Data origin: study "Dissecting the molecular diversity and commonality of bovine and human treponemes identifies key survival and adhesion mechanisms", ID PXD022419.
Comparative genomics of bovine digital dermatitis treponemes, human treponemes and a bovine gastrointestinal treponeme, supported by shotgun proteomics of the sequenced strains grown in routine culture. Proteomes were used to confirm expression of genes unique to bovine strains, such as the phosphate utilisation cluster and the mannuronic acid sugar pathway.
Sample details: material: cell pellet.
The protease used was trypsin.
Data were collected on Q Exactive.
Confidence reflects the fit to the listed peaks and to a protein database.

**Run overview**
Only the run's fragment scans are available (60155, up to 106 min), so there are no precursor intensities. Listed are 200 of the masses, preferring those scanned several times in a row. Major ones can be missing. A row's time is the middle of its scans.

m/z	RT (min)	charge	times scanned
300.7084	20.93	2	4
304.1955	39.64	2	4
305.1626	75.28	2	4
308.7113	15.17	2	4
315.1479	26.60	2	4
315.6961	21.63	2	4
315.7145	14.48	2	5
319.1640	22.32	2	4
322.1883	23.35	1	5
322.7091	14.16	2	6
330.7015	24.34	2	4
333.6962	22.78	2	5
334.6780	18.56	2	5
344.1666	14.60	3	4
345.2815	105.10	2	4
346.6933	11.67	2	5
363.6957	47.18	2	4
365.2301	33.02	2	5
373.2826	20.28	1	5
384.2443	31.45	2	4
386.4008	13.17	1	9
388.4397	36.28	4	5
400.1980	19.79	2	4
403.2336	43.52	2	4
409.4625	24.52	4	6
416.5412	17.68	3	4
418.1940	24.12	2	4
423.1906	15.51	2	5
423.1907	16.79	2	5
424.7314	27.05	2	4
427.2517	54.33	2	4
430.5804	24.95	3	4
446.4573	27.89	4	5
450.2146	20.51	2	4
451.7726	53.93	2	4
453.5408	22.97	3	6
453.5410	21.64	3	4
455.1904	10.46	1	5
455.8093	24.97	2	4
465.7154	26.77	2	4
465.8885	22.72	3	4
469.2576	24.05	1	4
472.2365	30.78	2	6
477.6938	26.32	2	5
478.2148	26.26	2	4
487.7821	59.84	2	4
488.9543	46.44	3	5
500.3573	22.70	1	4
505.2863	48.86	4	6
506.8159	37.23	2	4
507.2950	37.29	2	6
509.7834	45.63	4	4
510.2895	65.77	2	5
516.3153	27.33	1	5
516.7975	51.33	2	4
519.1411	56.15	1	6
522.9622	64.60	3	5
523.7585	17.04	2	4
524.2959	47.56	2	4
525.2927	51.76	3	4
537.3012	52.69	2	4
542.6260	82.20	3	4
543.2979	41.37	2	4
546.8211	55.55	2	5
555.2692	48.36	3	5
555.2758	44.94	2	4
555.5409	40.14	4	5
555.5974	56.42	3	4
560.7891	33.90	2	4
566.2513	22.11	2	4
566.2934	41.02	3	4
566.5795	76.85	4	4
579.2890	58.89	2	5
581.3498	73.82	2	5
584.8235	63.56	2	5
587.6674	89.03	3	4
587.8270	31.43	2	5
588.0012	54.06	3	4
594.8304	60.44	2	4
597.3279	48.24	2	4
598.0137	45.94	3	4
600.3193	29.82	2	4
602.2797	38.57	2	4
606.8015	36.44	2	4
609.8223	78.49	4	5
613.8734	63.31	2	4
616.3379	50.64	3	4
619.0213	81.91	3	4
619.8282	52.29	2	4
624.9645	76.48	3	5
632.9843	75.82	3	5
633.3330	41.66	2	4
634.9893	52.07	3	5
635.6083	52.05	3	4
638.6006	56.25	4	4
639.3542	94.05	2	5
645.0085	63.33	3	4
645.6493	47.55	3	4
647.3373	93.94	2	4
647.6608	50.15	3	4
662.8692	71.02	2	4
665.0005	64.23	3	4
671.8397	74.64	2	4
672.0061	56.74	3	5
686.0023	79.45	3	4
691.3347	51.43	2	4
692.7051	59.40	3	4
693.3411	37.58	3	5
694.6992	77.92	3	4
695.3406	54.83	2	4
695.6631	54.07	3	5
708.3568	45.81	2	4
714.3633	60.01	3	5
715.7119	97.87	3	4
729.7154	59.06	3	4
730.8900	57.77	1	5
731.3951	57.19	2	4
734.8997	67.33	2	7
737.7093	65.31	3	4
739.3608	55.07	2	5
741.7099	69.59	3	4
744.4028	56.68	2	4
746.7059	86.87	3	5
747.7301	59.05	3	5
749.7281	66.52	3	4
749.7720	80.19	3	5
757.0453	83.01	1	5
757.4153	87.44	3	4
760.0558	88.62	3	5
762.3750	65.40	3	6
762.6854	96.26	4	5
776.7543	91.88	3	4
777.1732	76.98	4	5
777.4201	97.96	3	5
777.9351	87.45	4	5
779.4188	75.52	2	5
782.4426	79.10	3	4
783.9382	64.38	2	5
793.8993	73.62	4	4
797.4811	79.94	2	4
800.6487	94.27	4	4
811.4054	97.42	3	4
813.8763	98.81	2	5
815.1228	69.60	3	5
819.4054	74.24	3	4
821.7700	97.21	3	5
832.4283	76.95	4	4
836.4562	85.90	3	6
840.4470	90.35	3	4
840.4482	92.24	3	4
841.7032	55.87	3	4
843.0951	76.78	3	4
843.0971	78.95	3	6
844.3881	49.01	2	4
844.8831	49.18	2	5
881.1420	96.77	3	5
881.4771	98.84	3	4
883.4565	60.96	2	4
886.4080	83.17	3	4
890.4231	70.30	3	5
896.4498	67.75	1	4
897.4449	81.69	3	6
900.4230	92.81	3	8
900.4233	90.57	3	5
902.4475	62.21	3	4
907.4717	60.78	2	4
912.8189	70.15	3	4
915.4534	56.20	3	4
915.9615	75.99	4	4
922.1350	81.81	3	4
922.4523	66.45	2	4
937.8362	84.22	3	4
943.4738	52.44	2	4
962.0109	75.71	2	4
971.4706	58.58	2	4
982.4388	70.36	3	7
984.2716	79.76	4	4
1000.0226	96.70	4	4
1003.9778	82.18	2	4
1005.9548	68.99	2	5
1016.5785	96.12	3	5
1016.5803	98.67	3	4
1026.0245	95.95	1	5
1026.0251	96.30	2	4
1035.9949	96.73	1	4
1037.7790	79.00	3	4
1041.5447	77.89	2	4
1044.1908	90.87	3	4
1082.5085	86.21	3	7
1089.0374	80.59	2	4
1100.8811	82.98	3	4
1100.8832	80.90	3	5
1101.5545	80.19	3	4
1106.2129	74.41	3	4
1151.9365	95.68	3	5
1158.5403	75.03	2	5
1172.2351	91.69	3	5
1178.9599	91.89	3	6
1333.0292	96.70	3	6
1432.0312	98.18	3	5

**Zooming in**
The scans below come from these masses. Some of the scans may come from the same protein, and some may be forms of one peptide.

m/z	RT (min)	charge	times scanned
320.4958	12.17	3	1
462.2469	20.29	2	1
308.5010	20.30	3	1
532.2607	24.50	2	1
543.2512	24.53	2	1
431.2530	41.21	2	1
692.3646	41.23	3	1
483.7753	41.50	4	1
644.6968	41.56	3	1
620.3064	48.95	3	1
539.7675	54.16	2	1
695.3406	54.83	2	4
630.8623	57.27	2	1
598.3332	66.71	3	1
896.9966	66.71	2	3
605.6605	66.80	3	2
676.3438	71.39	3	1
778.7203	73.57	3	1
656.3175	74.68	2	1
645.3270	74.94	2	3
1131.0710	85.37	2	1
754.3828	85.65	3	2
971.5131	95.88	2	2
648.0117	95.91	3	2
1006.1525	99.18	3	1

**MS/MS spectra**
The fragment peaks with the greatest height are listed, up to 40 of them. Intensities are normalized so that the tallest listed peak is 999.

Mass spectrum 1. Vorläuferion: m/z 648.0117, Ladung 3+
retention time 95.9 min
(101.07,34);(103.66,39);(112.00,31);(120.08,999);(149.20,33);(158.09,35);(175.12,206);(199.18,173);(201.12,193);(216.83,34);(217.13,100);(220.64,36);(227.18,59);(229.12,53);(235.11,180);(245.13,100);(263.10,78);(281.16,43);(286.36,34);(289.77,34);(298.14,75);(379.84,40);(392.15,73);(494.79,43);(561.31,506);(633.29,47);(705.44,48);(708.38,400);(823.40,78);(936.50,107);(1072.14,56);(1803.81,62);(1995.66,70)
Assignment: IIDFEQFILDFPFAAR, probable
Explained peaks: {"imm F": 120.08, "y5": 561.31, "y6": 708.38, "y1": 175.12, "internal-ID-CO": 201.12, "internal-DF-CO": 235.11, "a2": 199.18, "y8": 936.50, "internal-FP-CO": 217.13, "internal-FP": 245.13, "y7": 823.40, "internal-DF": 263.10, "internal-DFE": 392.15, "b2": 227.18, "internal-ID": 229.12, "y5 2+": 281.16, "y1-NH3": 158.09, "imm Q": 101.07}

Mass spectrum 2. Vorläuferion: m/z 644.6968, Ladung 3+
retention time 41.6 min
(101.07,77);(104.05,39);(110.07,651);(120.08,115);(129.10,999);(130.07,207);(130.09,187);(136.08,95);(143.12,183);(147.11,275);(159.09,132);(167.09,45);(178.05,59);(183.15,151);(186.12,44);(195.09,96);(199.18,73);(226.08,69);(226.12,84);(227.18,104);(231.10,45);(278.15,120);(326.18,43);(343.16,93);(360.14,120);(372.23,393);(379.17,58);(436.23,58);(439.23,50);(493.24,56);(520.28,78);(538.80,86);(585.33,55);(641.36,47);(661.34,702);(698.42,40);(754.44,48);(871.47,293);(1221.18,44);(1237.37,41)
Assignment: GLKENVIIGHPIPAGTGMK, probable
Explained peaks: {"y1-H2O": 129.10, "y7": 661.34, "imm H": 110.07, "y9": 871.47, "y1": 147.11, "y1-NH3": 130.09, "a2": 143.12, "y2": 278.15, "internal-II": 227.18, "internal-GH": 195.09, "internal-ENV": 343.16, "internal-PAG": 226.12, "internal-II-CO": 199.18, "y4": 436.23, "y5": 493.24, "b7": 754.44, "b6": 641.36, "internal-GH-CO": 167.09, "imm M": 104.05}

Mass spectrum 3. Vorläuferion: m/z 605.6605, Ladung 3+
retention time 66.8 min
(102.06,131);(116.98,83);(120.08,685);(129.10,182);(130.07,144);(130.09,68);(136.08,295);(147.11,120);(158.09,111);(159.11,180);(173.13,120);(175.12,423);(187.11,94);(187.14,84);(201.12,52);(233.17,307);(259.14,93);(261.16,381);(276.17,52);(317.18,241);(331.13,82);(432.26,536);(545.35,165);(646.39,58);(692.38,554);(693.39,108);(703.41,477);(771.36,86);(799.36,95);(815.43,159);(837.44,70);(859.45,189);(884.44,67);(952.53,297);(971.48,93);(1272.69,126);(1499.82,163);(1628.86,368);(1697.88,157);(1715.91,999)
Assignment: no confident match

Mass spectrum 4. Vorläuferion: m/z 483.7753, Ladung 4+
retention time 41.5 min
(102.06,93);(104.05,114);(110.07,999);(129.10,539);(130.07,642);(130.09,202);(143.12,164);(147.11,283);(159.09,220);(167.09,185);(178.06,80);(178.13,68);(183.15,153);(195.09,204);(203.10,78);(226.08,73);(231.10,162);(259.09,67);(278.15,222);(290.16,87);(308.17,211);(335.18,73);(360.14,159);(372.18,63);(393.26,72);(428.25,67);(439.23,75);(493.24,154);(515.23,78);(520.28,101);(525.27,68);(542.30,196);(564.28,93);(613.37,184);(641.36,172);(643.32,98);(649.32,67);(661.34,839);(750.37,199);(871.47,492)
The same neutral mass as scan 2, in a different charge state and at about the same time. The peaks in common include scan 2's b6, y1, y2, y5, y7 and y9.
Assignment: GLKENVIIGHPIPAGTGMK, confident
Explained peaks: {"imm H": 110.07, "y7": 661.34, "y1-H2O": 129.10, "y9": 871.47, "y1": 147.11, "y2": 278.15, "internal-IGH": 308.17, "internal-GH": 195.09, "y1-NH3": 130.09, "b5": 542.30, "internal-GH-CO": 167.09, "a6": 613.37, "b6": 641.36, "a2": 143.12, "y5": 493.24, "imm M": 104.05, "y7-H2O": 643.32, "y6": 564.28, "imm E": 102.06, "internal-PAGTGM": 515.23, "y3": 335.18, "b5-NH3": 525.27, "b4": 428.25}

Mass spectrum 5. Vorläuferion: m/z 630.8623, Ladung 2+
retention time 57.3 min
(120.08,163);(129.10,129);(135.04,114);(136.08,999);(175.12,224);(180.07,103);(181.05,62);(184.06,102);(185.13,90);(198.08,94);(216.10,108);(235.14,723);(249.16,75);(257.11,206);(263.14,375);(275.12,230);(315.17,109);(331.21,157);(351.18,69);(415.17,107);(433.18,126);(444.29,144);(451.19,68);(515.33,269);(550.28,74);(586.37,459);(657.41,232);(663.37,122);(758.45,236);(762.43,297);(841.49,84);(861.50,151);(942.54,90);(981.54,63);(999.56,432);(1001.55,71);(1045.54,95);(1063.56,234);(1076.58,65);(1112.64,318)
Assignment: LASQVVIFPMR, confident
Explained peaks: {"y6": 762.43, "y1": 175.12, "imm F": 120.08, "y7": 861.50, "y5": 663.37, "b2": 185.13, "b8-NH3": 841.49, "y4": 550.28, "y9": 1076.58}

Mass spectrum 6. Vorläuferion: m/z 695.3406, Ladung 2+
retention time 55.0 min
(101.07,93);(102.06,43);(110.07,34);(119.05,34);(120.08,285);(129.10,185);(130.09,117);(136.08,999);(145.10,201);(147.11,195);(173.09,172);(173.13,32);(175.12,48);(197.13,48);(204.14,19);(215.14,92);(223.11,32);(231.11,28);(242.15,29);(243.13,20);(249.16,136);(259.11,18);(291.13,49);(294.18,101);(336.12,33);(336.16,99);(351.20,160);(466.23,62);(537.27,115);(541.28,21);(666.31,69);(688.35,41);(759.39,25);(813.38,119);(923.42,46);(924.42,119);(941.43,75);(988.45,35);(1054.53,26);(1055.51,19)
Assignment: TAYIQFEADGFK, confident
Explained peaks: {"imm Y": 136.08, "imm F": 120.08, "a2": 145.10, "y1": 147.11, "y1-H2O": 129.10, "b2": 173.09, "y3": 351.20, "y7": 813.38, "y1-NH3": 130.09, "y5": 537.27, "y2": 294.18, "b3": 336.16, "imm Q": 101.07, "y8": 941.43, "y6": 666.31, "y4": 466.23, "y8-H2O": 923.42, "imm E": 102.06, "internal-IQ": 242.15, "y9": 1054.53}

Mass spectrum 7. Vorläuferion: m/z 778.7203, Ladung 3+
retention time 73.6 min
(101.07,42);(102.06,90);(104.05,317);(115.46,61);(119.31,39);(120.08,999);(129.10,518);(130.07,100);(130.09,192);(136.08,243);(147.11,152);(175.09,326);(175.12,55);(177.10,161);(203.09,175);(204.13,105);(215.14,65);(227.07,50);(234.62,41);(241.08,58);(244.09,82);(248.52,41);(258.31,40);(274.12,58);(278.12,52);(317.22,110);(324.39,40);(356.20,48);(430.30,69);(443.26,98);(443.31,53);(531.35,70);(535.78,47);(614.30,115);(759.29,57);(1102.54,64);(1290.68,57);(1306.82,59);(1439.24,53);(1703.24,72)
Assignment: MAAENEISAKFDSDFFTLLGK, probable
Explained peaks: {"imm F": 120.08, "y1-H2O": 129.10, "a2": 175.09, "imm M": 104.05, "y1-NH3": 130.09, "b2": 203.09, "y1": 147.11, "y3": 317.22, "y2": 204.13, "imm E": 102.06, "internal-EN": 244.09, "y5": 531.35, "y4": 430.30, "internal-TL": 215.14, "b3": 274.12}

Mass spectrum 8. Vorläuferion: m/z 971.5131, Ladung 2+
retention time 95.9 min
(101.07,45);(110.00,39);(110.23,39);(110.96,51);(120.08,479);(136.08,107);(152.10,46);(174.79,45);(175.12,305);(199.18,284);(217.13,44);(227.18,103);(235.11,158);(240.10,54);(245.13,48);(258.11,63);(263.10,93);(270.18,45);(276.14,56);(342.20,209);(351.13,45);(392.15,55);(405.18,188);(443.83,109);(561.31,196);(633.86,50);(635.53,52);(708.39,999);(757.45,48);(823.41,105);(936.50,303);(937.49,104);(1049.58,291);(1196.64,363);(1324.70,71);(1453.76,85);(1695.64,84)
The same neutral mass as scan 1, in a different charge state and at about the same time. The peaks in common include scan 1's b2, y1, y5, y6, y7 and y8.
Assignment: IIDFEQFILDFPFAAR, confident
Explained peaks: {"y6": 708.39, "imm F": 120.08, "y10": 1196.64, "y1": 175.12, "y8": 936.50, "y9": 1049.58, "a2": 199.18, "b3": 342.20, "y5": 561.31, "internal-FEQ": 405.18, "internal-DF-CO": 235.11, "y7": 823.41, "b2": 227.18, "internal-DF": 263.10, "y12": 1453.76, "y11": 1324.70, "internal-EQ": 258.11, "internal-QF": 276.14, "internal-EQ-H2O": 240.10, "internal-FP": 245.13, "imm Q": 101.07, "internal-FP-CO": 217.13}

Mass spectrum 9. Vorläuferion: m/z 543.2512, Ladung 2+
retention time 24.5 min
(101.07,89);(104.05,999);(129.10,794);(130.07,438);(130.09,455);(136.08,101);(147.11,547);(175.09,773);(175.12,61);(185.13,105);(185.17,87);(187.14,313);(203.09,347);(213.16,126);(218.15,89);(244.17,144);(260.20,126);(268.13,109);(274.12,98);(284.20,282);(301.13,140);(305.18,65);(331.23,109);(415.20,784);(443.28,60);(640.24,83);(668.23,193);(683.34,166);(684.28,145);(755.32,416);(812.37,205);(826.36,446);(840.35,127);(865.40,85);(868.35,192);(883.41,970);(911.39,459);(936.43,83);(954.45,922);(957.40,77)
Compared with scan 7, the neutral mass is about 1248.65 Da lighter. Recurring here: scan 7's b2, b3 and y1.
Assignment: MAAENEISAK, carrying a sodium ion in place of a proton (+21.982 Da) at an undetermined site, probable
Explained peaks: {"imm M": 104.05, "y8": 883.41, "y9": 954.45, "y1-H2O": 129.10, "a2": 175.09, "y1": 147.11, "y1-NH3": 130.09, "b2": 203.09, "y7": 812.37, "b6": 668.23, "b8": 868.35, "y6": 683.34, "a8": 840.35, "b3": 274.12, "y2": 218.15, "y8-H2O": 865.40, "y9-H2O": 936.43, "a6": 640.24, "y3": 305.18}

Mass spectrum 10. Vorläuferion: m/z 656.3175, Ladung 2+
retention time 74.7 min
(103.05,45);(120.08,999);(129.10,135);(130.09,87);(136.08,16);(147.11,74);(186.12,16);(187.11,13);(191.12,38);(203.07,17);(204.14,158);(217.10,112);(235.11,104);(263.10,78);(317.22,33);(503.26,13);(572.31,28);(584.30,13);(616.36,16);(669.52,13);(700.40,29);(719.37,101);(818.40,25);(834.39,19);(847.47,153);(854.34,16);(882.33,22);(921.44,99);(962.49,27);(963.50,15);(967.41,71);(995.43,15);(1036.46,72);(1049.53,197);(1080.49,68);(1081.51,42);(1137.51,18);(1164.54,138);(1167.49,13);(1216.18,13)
Assignment: unassigned

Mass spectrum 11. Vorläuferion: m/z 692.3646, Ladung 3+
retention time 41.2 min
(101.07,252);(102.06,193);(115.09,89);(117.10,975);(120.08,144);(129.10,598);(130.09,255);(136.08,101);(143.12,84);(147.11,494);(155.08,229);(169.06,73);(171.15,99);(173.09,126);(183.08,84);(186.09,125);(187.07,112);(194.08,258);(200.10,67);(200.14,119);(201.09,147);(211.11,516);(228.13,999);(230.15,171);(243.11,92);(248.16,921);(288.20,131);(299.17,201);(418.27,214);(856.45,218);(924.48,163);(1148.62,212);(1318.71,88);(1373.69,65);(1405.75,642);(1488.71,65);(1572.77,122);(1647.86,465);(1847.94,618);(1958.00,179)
Assignment: VQAEGGQSAVARPMFQGITK, probable
Explained peaks: {"b2": 228.13, "y2": 248.16, "y13": 1405.75, "y18": 1847.94, "y1-H2O": 129.10, "b2-NH3": 211.11, "y1": 147.11, "y16": 1647.86, "y1-NH3": 130.09, "imm Q": 101.07, "y4": 418.27, "y10": 1148.62, "b3": 299.17, "imm E": 102.06, "y19-H2O": 1958.00, "y2-H2O": 230.15, "y18 2+": 924.48, "internal-AE": 201.09, "imm F": 120.08, "internal-AE-CO": 173.09, "internal-GQ": 186.09, "a2": 200.14, "internal-EG": 187.07, "internal-GGQ": 243.11, "y12": 1318.71, "internal-AE-H2O": 183.08, "internal-EG-H2O": 169.06, "internal-QA": 200.10}

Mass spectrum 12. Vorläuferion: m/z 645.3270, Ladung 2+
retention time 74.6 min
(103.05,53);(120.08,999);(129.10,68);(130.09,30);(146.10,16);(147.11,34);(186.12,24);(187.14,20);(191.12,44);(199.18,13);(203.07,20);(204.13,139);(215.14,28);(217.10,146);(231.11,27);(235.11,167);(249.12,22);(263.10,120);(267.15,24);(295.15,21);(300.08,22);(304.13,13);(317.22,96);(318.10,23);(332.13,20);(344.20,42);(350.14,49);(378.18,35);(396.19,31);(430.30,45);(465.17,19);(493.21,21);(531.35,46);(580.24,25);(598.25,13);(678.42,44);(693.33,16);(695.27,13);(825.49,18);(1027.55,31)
Against scan 7, this peptide measures about 1044.50 Da lighter. Shared peaks include scan 7's y1, y2, y3, y4 and y5.
Assignment: FDSDFFTLLGK, confident
Explained peaks: {"imm F": 120.08, "a2": 235.11, "y2": 204.13, "b2": 263.10, "y3": 317.22, "y1-H2O": 129.10, "b3": 350.14, "y5": 531.35, "y4": 430.30, "y6": 678.42, "internal-FFT-H2O": 378.18, "y1": 147.11, "internal-FFT": 396.19, "y9": 1027.55, "y1-NH3": 130.09, "internal-TL": 215.14, "internal-FT-H2O": 231.11, "y2-H2O": 186.12, "internal-FF-CO": 267.15, "internal-DSD": 318.10, "internal-FT": 249.12, "internal-DSD-H2O": 300.08, "internal-FF": 295.15, "internal-DS": 203.07, "internal-TL-CO": 187.14, "b3-H2O": 332.13, "b4": 465.17, "y7": 825.49}

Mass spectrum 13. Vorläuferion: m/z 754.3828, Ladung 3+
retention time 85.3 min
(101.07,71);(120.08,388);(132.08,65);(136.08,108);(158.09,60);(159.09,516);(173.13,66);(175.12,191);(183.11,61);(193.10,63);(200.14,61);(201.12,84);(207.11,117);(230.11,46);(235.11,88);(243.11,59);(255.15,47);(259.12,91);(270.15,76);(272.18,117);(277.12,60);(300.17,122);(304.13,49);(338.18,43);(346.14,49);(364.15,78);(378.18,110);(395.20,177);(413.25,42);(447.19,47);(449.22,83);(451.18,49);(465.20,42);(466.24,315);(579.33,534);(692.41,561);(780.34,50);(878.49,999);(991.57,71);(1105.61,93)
Assignment: ISSFETDFTQNIWLLAGYR, confident
Explained peaks: {"y7": 878.49, "y6": 692.41, "y5": 579.33, "imm W": 159.09, "imm F": 120.08, "y4": 466.24, "y1": 175.12, "y3": 395.20, "internal-IW": 300.17, "internal-SF-CO": 207.11, "internal-IW-CO": 272.18, "y3-NH3": 378.18, "imm Y": 136.08, "y9": 1105.61, "internal-SF": 235.11, "b2": 201.12, "y4-NH3": 449.22, "internal-SFE": 364.15, "b3-H2O": 270.15, "imm Q": 101.07, "y8": 991.57, "a2": 173.13, "b2-H2O": 183.11, "internal-FE": 277.12, "y1-NH3": 158.09, "internal-QN": 243.11, "b7": 780.34, "internal-SFE-H2O": 346.14, "internal-SSFE": 451.18, "internal-TQ": 230.11, "y2": 338.18, "internal-SFET": 465.20, "internal-IWL": 413.25}

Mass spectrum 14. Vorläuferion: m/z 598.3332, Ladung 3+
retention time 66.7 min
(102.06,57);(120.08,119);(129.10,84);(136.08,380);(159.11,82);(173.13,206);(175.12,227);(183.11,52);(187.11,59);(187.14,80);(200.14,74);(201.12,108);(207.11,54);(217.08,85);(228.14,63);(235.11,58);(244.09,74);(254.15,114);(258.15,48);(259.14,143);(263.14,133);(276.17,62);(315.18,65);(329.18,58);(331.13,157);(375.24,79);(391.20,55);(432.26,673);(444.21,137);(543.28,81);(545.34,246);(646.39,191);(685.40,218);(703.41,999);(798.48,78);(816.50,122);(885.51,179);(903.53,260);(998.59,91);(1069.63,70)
Assignment: VSENLYALSLGTIGVTR, confident
Explained peaks: {"y7": 703.41, "y4": 432.26, "imm Y": 136.08, "y9": 903.53, "y5": 545.34, "y1": 175.12, "y7-H2O": 685.40, "internal-LS-CO": 173.13, "y6": 646.39, "y9-H2O": 885.51, "internal-SEN": 331.13, "y2-NH3": 259.14, "internal-SENL": 444.21, "y8": 816.50, "internal-LS": 201.12, "y10-H2O": 998.59, "internal-SE": 217.08, "a2": 159.11, "b5": 543.28, "y3": 375.24, "y8-H2O": 798.48, "internal-NL-CO": 200.14, "internal-EN": 244.09, "internal-NL": 228.14, "y2": 276.17, "b2": 187.11, "internal-YA": 235.11, "internal-GTIG": 329.18, "imm E": 102.06, "internal-NLY": 391.20, "internal-YA-CO": 207.11, "internal-LS-H2O": 183.11, "internal-SLG": 258.15}

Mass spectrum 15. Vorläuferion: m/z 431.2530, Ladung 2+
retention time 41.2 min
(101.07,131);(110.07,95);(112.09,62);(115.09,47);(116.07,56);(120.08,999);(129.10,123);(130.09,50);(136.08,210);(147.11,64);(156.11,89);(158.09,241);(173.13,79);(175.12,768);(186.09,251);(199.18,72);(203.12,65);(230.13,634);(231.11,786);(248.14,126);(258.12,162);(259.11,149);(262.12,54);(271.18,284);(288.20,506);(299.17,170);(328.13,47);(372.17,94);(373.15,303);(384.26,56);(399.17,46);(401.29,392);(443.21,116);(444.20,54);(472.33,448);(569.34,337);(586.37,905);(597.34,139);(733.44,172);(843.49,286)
Assignment: QFNALLR, confident
Explained peaks: {"imm F": 120.08, "y5": 586.37, "y1": 175.12, "y2": 288.20, "y4": 472.33, "y3": 401.29, "y5-NH3": 569.34, "b3-NH3": 373.15, "y2-NH3": 271.18, "y1-NH3": 158.09, "y6": 733.44, "internal-NAL": 299.17, "b2-H2O": 258.12, "b2-NH3": 259.11, "a1": 101.07, "a2": 248.14, "b4-H2O": 443.21, "b3-H2O": 372.17, "imm R-NH3": 112.09, "y3-NH3": 384.26, "internal-FN": 262.12}

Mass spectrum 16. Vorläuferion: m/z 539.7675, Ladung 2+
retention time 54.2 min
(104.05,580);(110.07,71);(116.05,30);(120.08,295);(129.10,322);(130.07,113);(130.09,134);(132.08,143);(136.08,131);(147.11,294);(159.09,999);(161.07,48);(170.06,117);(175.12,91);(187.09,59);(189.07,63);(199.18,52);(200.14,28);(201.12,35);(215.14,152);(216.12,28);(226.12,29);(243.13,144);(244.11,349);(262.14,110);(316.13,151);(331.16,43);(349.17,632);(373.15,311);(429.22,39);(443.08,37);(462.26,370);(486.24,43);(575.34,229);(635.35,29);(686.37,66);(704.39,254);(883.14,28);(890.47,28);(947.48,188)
Assignment: MGWEIISDK, confident
Explained peaks: {"imm W": 159.09, "y3": 349.17, "imm M": 104.05, "y4": 462.26, "internal-GW": 244.11, "y1-H2O": 129.10, "internal-GWE": 373.15, "y1": 147.11, "y6": 704.39, "y5": 575.34, "y8": 947.48, "internal-EI-CO": 215.14, "internal-WE": 316.13, "internal-EI": 243.13, "y1-NH3": 130.09, "y2": 262.14, "y6-H2O": 686.37, "b2": 189.07, "a2": 161.07, "y3-H2O": 331.16, "internal-GWEI": 486.24, "internal-WEI": 429.22, "internal-IS": 201.12, "y7": 890.47}

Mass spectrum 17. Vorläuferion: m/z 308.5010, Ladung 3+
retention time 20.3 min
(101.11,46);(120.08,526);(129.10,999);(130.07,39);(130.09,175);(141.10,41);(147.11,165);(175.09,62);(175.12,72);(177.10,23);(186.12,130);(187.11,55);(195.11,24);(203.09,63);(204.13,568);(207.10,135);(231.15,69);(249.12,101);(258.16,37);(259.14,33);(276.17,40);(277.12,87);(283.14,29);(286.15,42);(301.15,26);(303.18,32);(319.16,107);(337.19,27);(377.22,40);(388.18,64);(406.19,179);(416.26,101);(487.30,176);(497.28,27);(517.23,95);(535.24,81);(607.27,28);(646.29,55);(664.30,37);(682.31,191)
Assignment: IKFESDGK, confident
Explained peaks: {"y1-H2O": 129.10, "y2": 204.13, "imm F": 120.08, "y6": 682.31, "y4": 406.19, "y1-NH3": 130.09, "y1": 147.11, "b3-H2O 2+": 186.12, "y3": 319.16, "internal-FE-CO": 249.12, "y5-H2O": 517.23, "internal-FE": 277.12, "y5": 535.24, "y4-H2O": 388.18, "y2-NH3": 187.11, "imm K": 101.11, "internal-KF": 276.17, "y6-H2O": 664.30, "y3-H2O": 301.15}

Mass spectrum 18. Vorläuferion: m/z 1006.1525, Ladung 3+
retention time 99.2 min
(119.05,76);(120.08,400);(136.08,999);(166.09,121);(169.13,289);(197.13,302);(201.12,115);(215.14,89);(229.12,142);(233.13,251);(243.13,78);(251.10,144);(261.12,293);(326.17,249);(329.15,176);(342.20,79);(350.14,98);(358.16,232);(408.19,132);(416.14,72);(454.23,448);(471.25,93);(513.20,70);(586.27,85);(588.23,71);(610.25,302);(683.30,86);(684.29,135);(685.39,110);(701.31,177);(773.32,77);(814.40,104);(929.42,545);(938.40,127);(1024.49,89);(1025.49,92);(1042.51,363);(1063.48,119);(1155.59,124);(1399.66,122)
Assignment: ITANDDAIDLLEDIIPVEQPYFSDYF, probable
Explained peaks: {"imm Y": 136.08, "b9": 929.42, "internal-PVEQ": 454.23, "imm F": 120.08, "b10": 1042.51, "internal-PYFSD": 610.25, "b2-H2O": 197.13, "internal-PY": 261.12, "internal-PY-CO": 233.13, "internal-PVE": 326.17, "internal-LED": 358.16, "b7": 701.31, "y2": 329.15, "internal-ID": 229.12, "b7-NH3": 684.29, "internal-PYF": 408.19, "y7": 938.40, "b11": 1155.59, "b13": 1399.66, "y1": 166.09, "internal-ID-CO": 201.12, "b8": 814.40, "internal-FSD": 350.14, "internal-DLLE": 471.25, "b10-NH3": 1025.49, "b2": 215.14, "b10-H2O": 1024.49, "b7-H2O": 683.30, "internal-IDL": 342.20, "internal-LE": 243.13, "internal-PYFSDY": 773.32, "internal-ANDD": 416.14, "y4-H2O": 513.20}

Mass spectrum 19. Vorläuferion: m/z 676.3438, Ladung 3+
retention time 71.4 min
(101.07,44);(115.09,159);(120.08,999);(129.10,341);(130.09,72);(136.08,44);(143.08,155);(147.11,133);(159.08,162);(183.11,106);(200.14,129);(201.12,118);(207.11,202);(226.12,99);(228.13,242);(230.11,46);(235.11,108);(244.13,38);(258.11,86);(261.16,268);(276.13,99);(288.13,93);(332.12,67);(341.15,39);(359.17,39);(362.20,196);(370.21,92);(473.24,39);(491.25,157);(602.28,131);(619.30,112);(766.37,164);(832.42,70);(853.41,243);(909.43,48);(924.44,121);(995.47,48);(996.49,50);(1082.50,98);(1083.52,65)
Assignment: AALNIDSFISAASFQETNK, confident
Explained peaks: {"imm F": 120.08, "y1-H2O": 129.10, "y2": 261.16, "y7": 853.41, "internal-LN": 228.13, "internal-SF-CO": 207.11, "y3": 362.20, "y6": 766.37, "internal-SA": 159.08, "a2": 115.09, "y4": 491.25, "b2": 143.08, "y1": 147.11, "y5-NH3": 602.28, "internal-LN-CO": 200.14, "y8": 924.44, "internal-IS": 201.12, "y5": 619.30, "internal-SF": 235.11, "internal-IS-H2O": 183.11, "internal-FQ": 276.13, "y10": 1082.50, "b4": 370.21, "internal-QE": 258.11, "y1-NH3": 130.09, "b8": 832.42, "y9": 995.47, "internal-SAA": 230.11, "imm Q": 101.07, "y4-H2O": 473.24, "y2-NH3": 244.13}

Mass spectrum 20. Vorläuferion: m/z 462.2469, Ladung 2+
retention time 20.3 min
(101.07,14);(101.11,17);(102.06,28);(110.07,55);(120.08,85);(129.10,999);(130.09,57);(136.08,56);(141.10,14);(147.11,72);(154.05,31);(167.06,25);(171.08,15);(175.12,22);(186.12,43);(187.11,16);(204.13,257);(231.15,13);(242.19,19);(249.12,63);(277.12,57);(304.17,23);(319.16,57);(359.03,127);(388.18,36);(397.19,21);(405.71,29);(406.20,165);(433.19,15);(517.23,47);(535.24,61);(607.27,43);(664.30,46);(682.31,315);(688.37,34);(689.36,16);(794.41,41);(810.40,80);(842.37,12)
Same neutral mass as scan 17, at another charge and at about the same time. Shared peaks include scan 17's y1, y2, y3, y4, y5 and y6.
Assignment: IKFESDGK, confident
Explained peaks: {"y1-H2O": 129.10, "y6": 682.31, "y2": 204.13, "y4": 406.20, "imm F": 120.08, "y7": 810.40, "y1": 147.11, "internal-FE-CO": 249.12, "y5": 535.24, "internal-FE": 277.12, "y1-NH3": 130.09, "y3": 319.16, "y5-H2O": 517.23, "y6-H2O": 664.30, "y2-H2O": 186.12, "y4-H2O": 388.18, "y7 2+": 405.71, "imm E": 102.06, "y7-NH3 2+": 397.19, "b2": 242.19, "imm K": 101.11, "y2-NH3": 187.11}

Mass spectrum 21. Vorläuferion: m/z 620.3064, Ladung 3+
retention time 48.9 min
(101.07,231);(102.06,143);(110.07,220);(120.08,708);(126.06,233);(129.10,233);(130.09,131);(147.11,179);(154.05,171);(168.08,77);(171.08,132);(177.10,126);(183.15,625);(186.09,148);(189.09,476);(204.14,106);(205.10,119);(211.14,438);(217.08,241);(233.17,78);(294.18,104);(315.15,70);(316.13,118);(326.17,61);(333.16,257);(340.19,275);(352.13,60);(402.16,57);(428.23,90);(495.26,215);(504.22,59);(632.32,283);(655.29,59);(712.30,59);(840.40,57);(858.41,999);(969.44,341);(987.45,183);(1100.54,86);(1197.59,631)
Assignment: SEQGFIPLEPEHGSFGK, confident
Explained peaks: {"y8": 858.41, "imm F": 120.08, "y11": 1197.59, "internal-IP-CO": 183.15, "a2": 189.09, "internal-IP": 211.14, "y9-H2O": 969.44, "y6": 632.32, "internal-PLE": 340.19, "internal-QGF": 333.16, "b2": 217.08, "y1-H2O": 129.10, "imm H": 110.07, "y5": 495.26, "y9": 987.45, "y1": 147.11, "internal-QG": 186.09, "imm E": 102.06, "y1-NH3": 130.09, "internal-GF-CO": 177.10, "internal-GF": 205.10, "y2": 204.14, "y10": 1100.54, "internal-PEHGSF": 655.29, "b4": 402.16, "y8-H2O": 840.40}

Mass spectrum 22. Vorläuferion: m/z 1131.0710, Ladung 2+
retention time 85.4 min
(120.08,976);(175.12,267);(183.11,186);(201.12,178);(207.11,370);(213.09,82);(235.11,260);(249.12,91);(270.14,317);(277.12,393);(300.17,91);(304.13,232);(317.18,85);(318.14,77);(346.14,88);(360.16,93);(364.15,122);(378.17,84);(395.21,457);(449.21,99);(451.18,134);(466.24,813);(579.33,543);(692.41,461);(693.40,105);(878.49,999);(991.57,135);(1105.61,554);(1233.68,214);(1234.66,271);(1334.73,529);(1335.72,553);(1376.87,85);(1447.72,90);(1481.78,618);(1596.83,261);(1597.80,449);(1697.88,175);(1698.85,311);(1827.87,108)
Same neutral mass as scan 13, in a different charge state and at about the same time. The peaks in common include that scan's y1, y3, y4, y5, y6, y7, y8 and y9.
Assignment: ISSFETDFTQNIWLLAGYR, confident
Explained peaks: {"y7": 878.49, "imm F": 120.08, "y4": 466.24, "y12": 1481.78, "y9": 1105.61, "y11 M+1": 1335.72, "y5": 579.33, "y11": 1334.73, "y6": 692.41, "y3": 395.21, "internal-FE": 277.12, "internal-SF-CO": 207.11, "b3-H2O": 270.14, "y1": 175.12, "y13": 1596.83, "internal-SF": 235.11, "y10": 1233.68, "b2-H2O": 183.11, "b2": 201.12, "y14": 1697.88, "y8": 991.57, "internal-SSFE": 451.18, "internal-SFE": 364.15, "y4-NH3": 449.21, "internal-FET-H2O": 360.16, "internal-FT": 249.12, "internal-IW": 300.17, "internal-FET": 378.17}

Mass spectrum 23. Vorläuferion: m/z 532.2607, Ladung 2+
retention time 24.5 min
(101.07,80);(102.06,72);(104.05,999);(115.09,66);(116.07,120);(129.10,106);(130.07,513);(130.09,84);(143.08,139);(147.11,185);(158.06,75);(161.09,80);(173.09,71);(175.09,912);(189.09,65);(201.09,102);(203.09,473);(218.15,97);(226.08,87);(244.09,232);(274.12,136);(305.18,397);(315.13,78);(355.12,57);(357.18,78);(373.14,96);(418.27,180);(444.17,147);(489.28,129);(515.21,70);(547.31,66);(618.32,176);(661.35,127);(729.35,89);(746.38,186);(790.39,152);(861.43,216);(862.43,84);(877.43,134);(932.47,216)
Compared with scan 9, this peptide measures about 21.98 Da lighter. Recurring here: scan 9's b2, b3, y1, y2 and y3. Moved by the same mass: scan 9's y6 to 661.35, y7 to 790.39, y8 to 861.43, y9 to 932.47.
Assignment: MAAENEISAK, confident
Explained peaks: {"imm M": 104.05, "a2": 175.09, "b2": 203.09, "y3": 305.18, "internal-EN": 244.09, "y8": 861.43, "y9": 932.47, "y1": 147.11, "y4": 418.27, "y7": 790.39, "internal-AENE": 444.17, "internal-AA": 143.08, "b3": 274.12, "y6": 661.35, "y1-H2O": 129.10, "internal-AE": 201.09, "y2": 218.15, "internal-ENE": 373.14, "internal-EN-H2O": 226.08, "y1-NH3": 130.09, "internal-NEI": 357.18, "internal-AEN": 315.13, "imm E": 102.06, "internal-AE-CO": 173.09, "internal-AA-CO": 115.09, "y5": 547.31, "internal-ENE-H2O": 355.12}
Probable second peptide in the scan: STMQELNSR, 2+, precursor 533.26. Ions: b2 189.09, y4 489.28, y5 618.32, y6 746.38, y7 877.43

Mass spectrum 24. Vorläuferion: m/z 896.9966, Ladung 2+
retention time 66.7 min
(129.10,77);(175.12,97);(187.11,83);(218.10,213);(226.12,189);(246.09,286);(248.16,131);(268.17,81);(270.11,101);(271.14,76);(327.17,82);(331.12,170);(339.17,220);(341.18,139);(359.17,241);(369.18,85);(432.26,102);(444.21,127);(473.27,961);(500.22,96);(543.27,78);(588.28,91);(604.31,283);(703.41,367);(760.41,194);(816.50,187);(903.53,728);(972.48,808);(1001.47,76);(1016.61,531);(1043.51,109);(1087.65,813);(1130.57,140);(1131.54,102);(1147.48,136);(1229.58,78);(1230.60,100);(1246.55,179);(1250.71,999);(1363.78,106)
The same neutral mass as scan 14, in a different charge state and at about the same time. Recurring here: scan 14's b2, b5, y1, y4, y7, y8 and y9.
Assignment: VSENLYALSLGTIGVTR, confident
Explained peaks: {"y12": 1250.71, "y11": 1087.65, "y9": 903.53, "y10": 1016.61, "y7": 703.41, "y8": 816.50, "internal-SEN": 331.12, "b11-NH3": 1130.57, "internal-SENL": 444.21, "y4": 432.26, "y1": 175.12, "b2": 187.11, "b5": 543.27}
Probable second peptide in the scan: NMITGAAQMDGGVLVVSAPDGVMPQTK, 3+, precursor 896.45. Ions: b2 246.09, y2 248.16, b3 359.17, y4 473.27, b6 588.28, y5 604.31, y7 760.41, y9 972.48, b12 1147.48, b13 1246.55

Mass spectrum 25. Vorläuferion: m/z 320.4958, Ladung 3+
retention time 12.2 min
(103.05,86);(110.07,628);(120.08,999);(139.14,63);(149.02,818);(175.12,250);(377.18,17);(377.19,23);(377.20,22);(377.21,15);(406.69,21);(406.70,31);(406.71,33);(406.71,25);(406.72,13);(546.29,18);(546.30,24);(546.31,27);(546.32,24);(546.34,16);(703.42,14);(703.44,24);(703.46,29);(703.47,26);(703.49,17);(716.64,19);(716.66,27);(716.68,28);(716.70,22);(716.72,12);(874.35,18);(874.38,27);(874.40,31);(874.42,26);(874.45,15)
Assignment: none found

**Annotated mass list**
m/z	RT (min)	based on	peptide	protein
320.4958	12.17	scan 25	no label	-
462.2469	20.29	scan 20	IKFESDGK	META domain-containing protein (A0A0B7GWS9)
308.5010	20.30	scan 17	IKFESDGK	META domain-containing protein (A0A0B7GWS9)
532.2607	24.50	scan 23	MAAENEISAK	META domain-containing protein (A0A0B7GWS9)
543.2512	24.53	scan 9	MAAENEISAK plus a sodium ion in place of a proton (+21.982 Da), site not determined	META domain-containing protein (A0A0B7GWS9)
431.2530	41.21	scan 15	QFNALLR	Acetyltransferase, GNAT family (A0A0B7GVJ5)
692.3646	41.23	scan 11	VQAEGGQSAVARPMFQGITK	rpoC
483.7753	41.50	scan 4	GLKENVIIGHPIPAGTGMK	rpoC
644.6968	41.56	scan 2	GLKENVIIGHPIPAGTGMK	rpoC
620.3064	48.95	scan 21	SEQGFIPLEPEHGSFGK	META domain-containing protein (A0A0B7GWS9)
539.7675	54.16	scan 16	MGWEIISDK	Acetyltransferase, GNAT family (A0A0B7GVJ5)
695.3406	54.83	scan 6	TAYIQFEADGFK	META domain-containing protein (A0A0B7GWS9)
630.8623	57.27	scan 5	LASQVVIFPMR	Acetyltransferase, GNAT family (A0A0B7GVJ5)
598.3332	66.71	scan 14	VSENLYALSLGTIGVTR	META domain-containing protein (A0A0B7GWS9)
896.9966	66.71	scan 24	VSENLYALSLGTIGVTR	META domain-containing protein (A0A0B7GWS9)
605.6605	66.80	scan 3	no label	-
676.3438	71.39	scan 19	AALNIDSFISAASFQETNK	rpoC
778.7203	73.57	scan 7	MAAENEISAKFDSDFFTLLGK	META domain-containing protein (A0A0B7GWS9)
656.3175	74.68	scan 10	no label	-
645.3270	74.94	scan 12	FDSDFFTLLGK	META domain-containing protein (A0A0B7GWS9)
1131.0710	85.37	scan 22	ISSFETDFTQNIWLLAGYR	META domain-containing protein (A0A0B7GWS9)
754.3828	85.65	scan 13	ISSFETDFTQNIWLLAGYR	META domain-containing protein (A0A0B7GWS9)
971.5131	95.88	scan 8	IIDFEQFILDFPFAAR	Acetyltransferase, GNAT family (A0A0B7GVJ5)
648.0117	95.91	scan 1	IIDFEQFILDFPFAAR	Acetyltransferase, GNAT family (A0A0B7GVJ5)
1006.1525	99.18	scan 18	ITANDDAIDLLEDIIPVEQPYFSDYF	Acetyltransferase, GNAT family (A0A0B7GVJ5)

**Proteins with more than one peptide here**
- Scans 1, 5, 8, 15, 16 and 18: 5 peptides of Acetyltransferase, GNAT family (TPHV1_400005, A0A0B7GVJ5, Treponema phagedenis). These scans cover residues 22-28, 70-80, 140-148, 297-312 and 382-407 of its 407 residues.
- Scans 2, 4, 11 and 19: 3 peptides of DNA-directed RNA polymerase subunit beta' (rpoC, A0AAE6M8H3, Treponema phagedenis). These scans cover residues 1296-1334 and 1350-1368 of its 1430 residues.
- Scans 6, 7, 9, 12, 13, 14, 17, 20, 21, 22, 23 and 24: 8 peptides of META domain-containing protein (FUT82_14240, A0A0B7GWS9, Treponema phagedenis). These scans cover residues 35-78 and 98-147 of its 168 residues.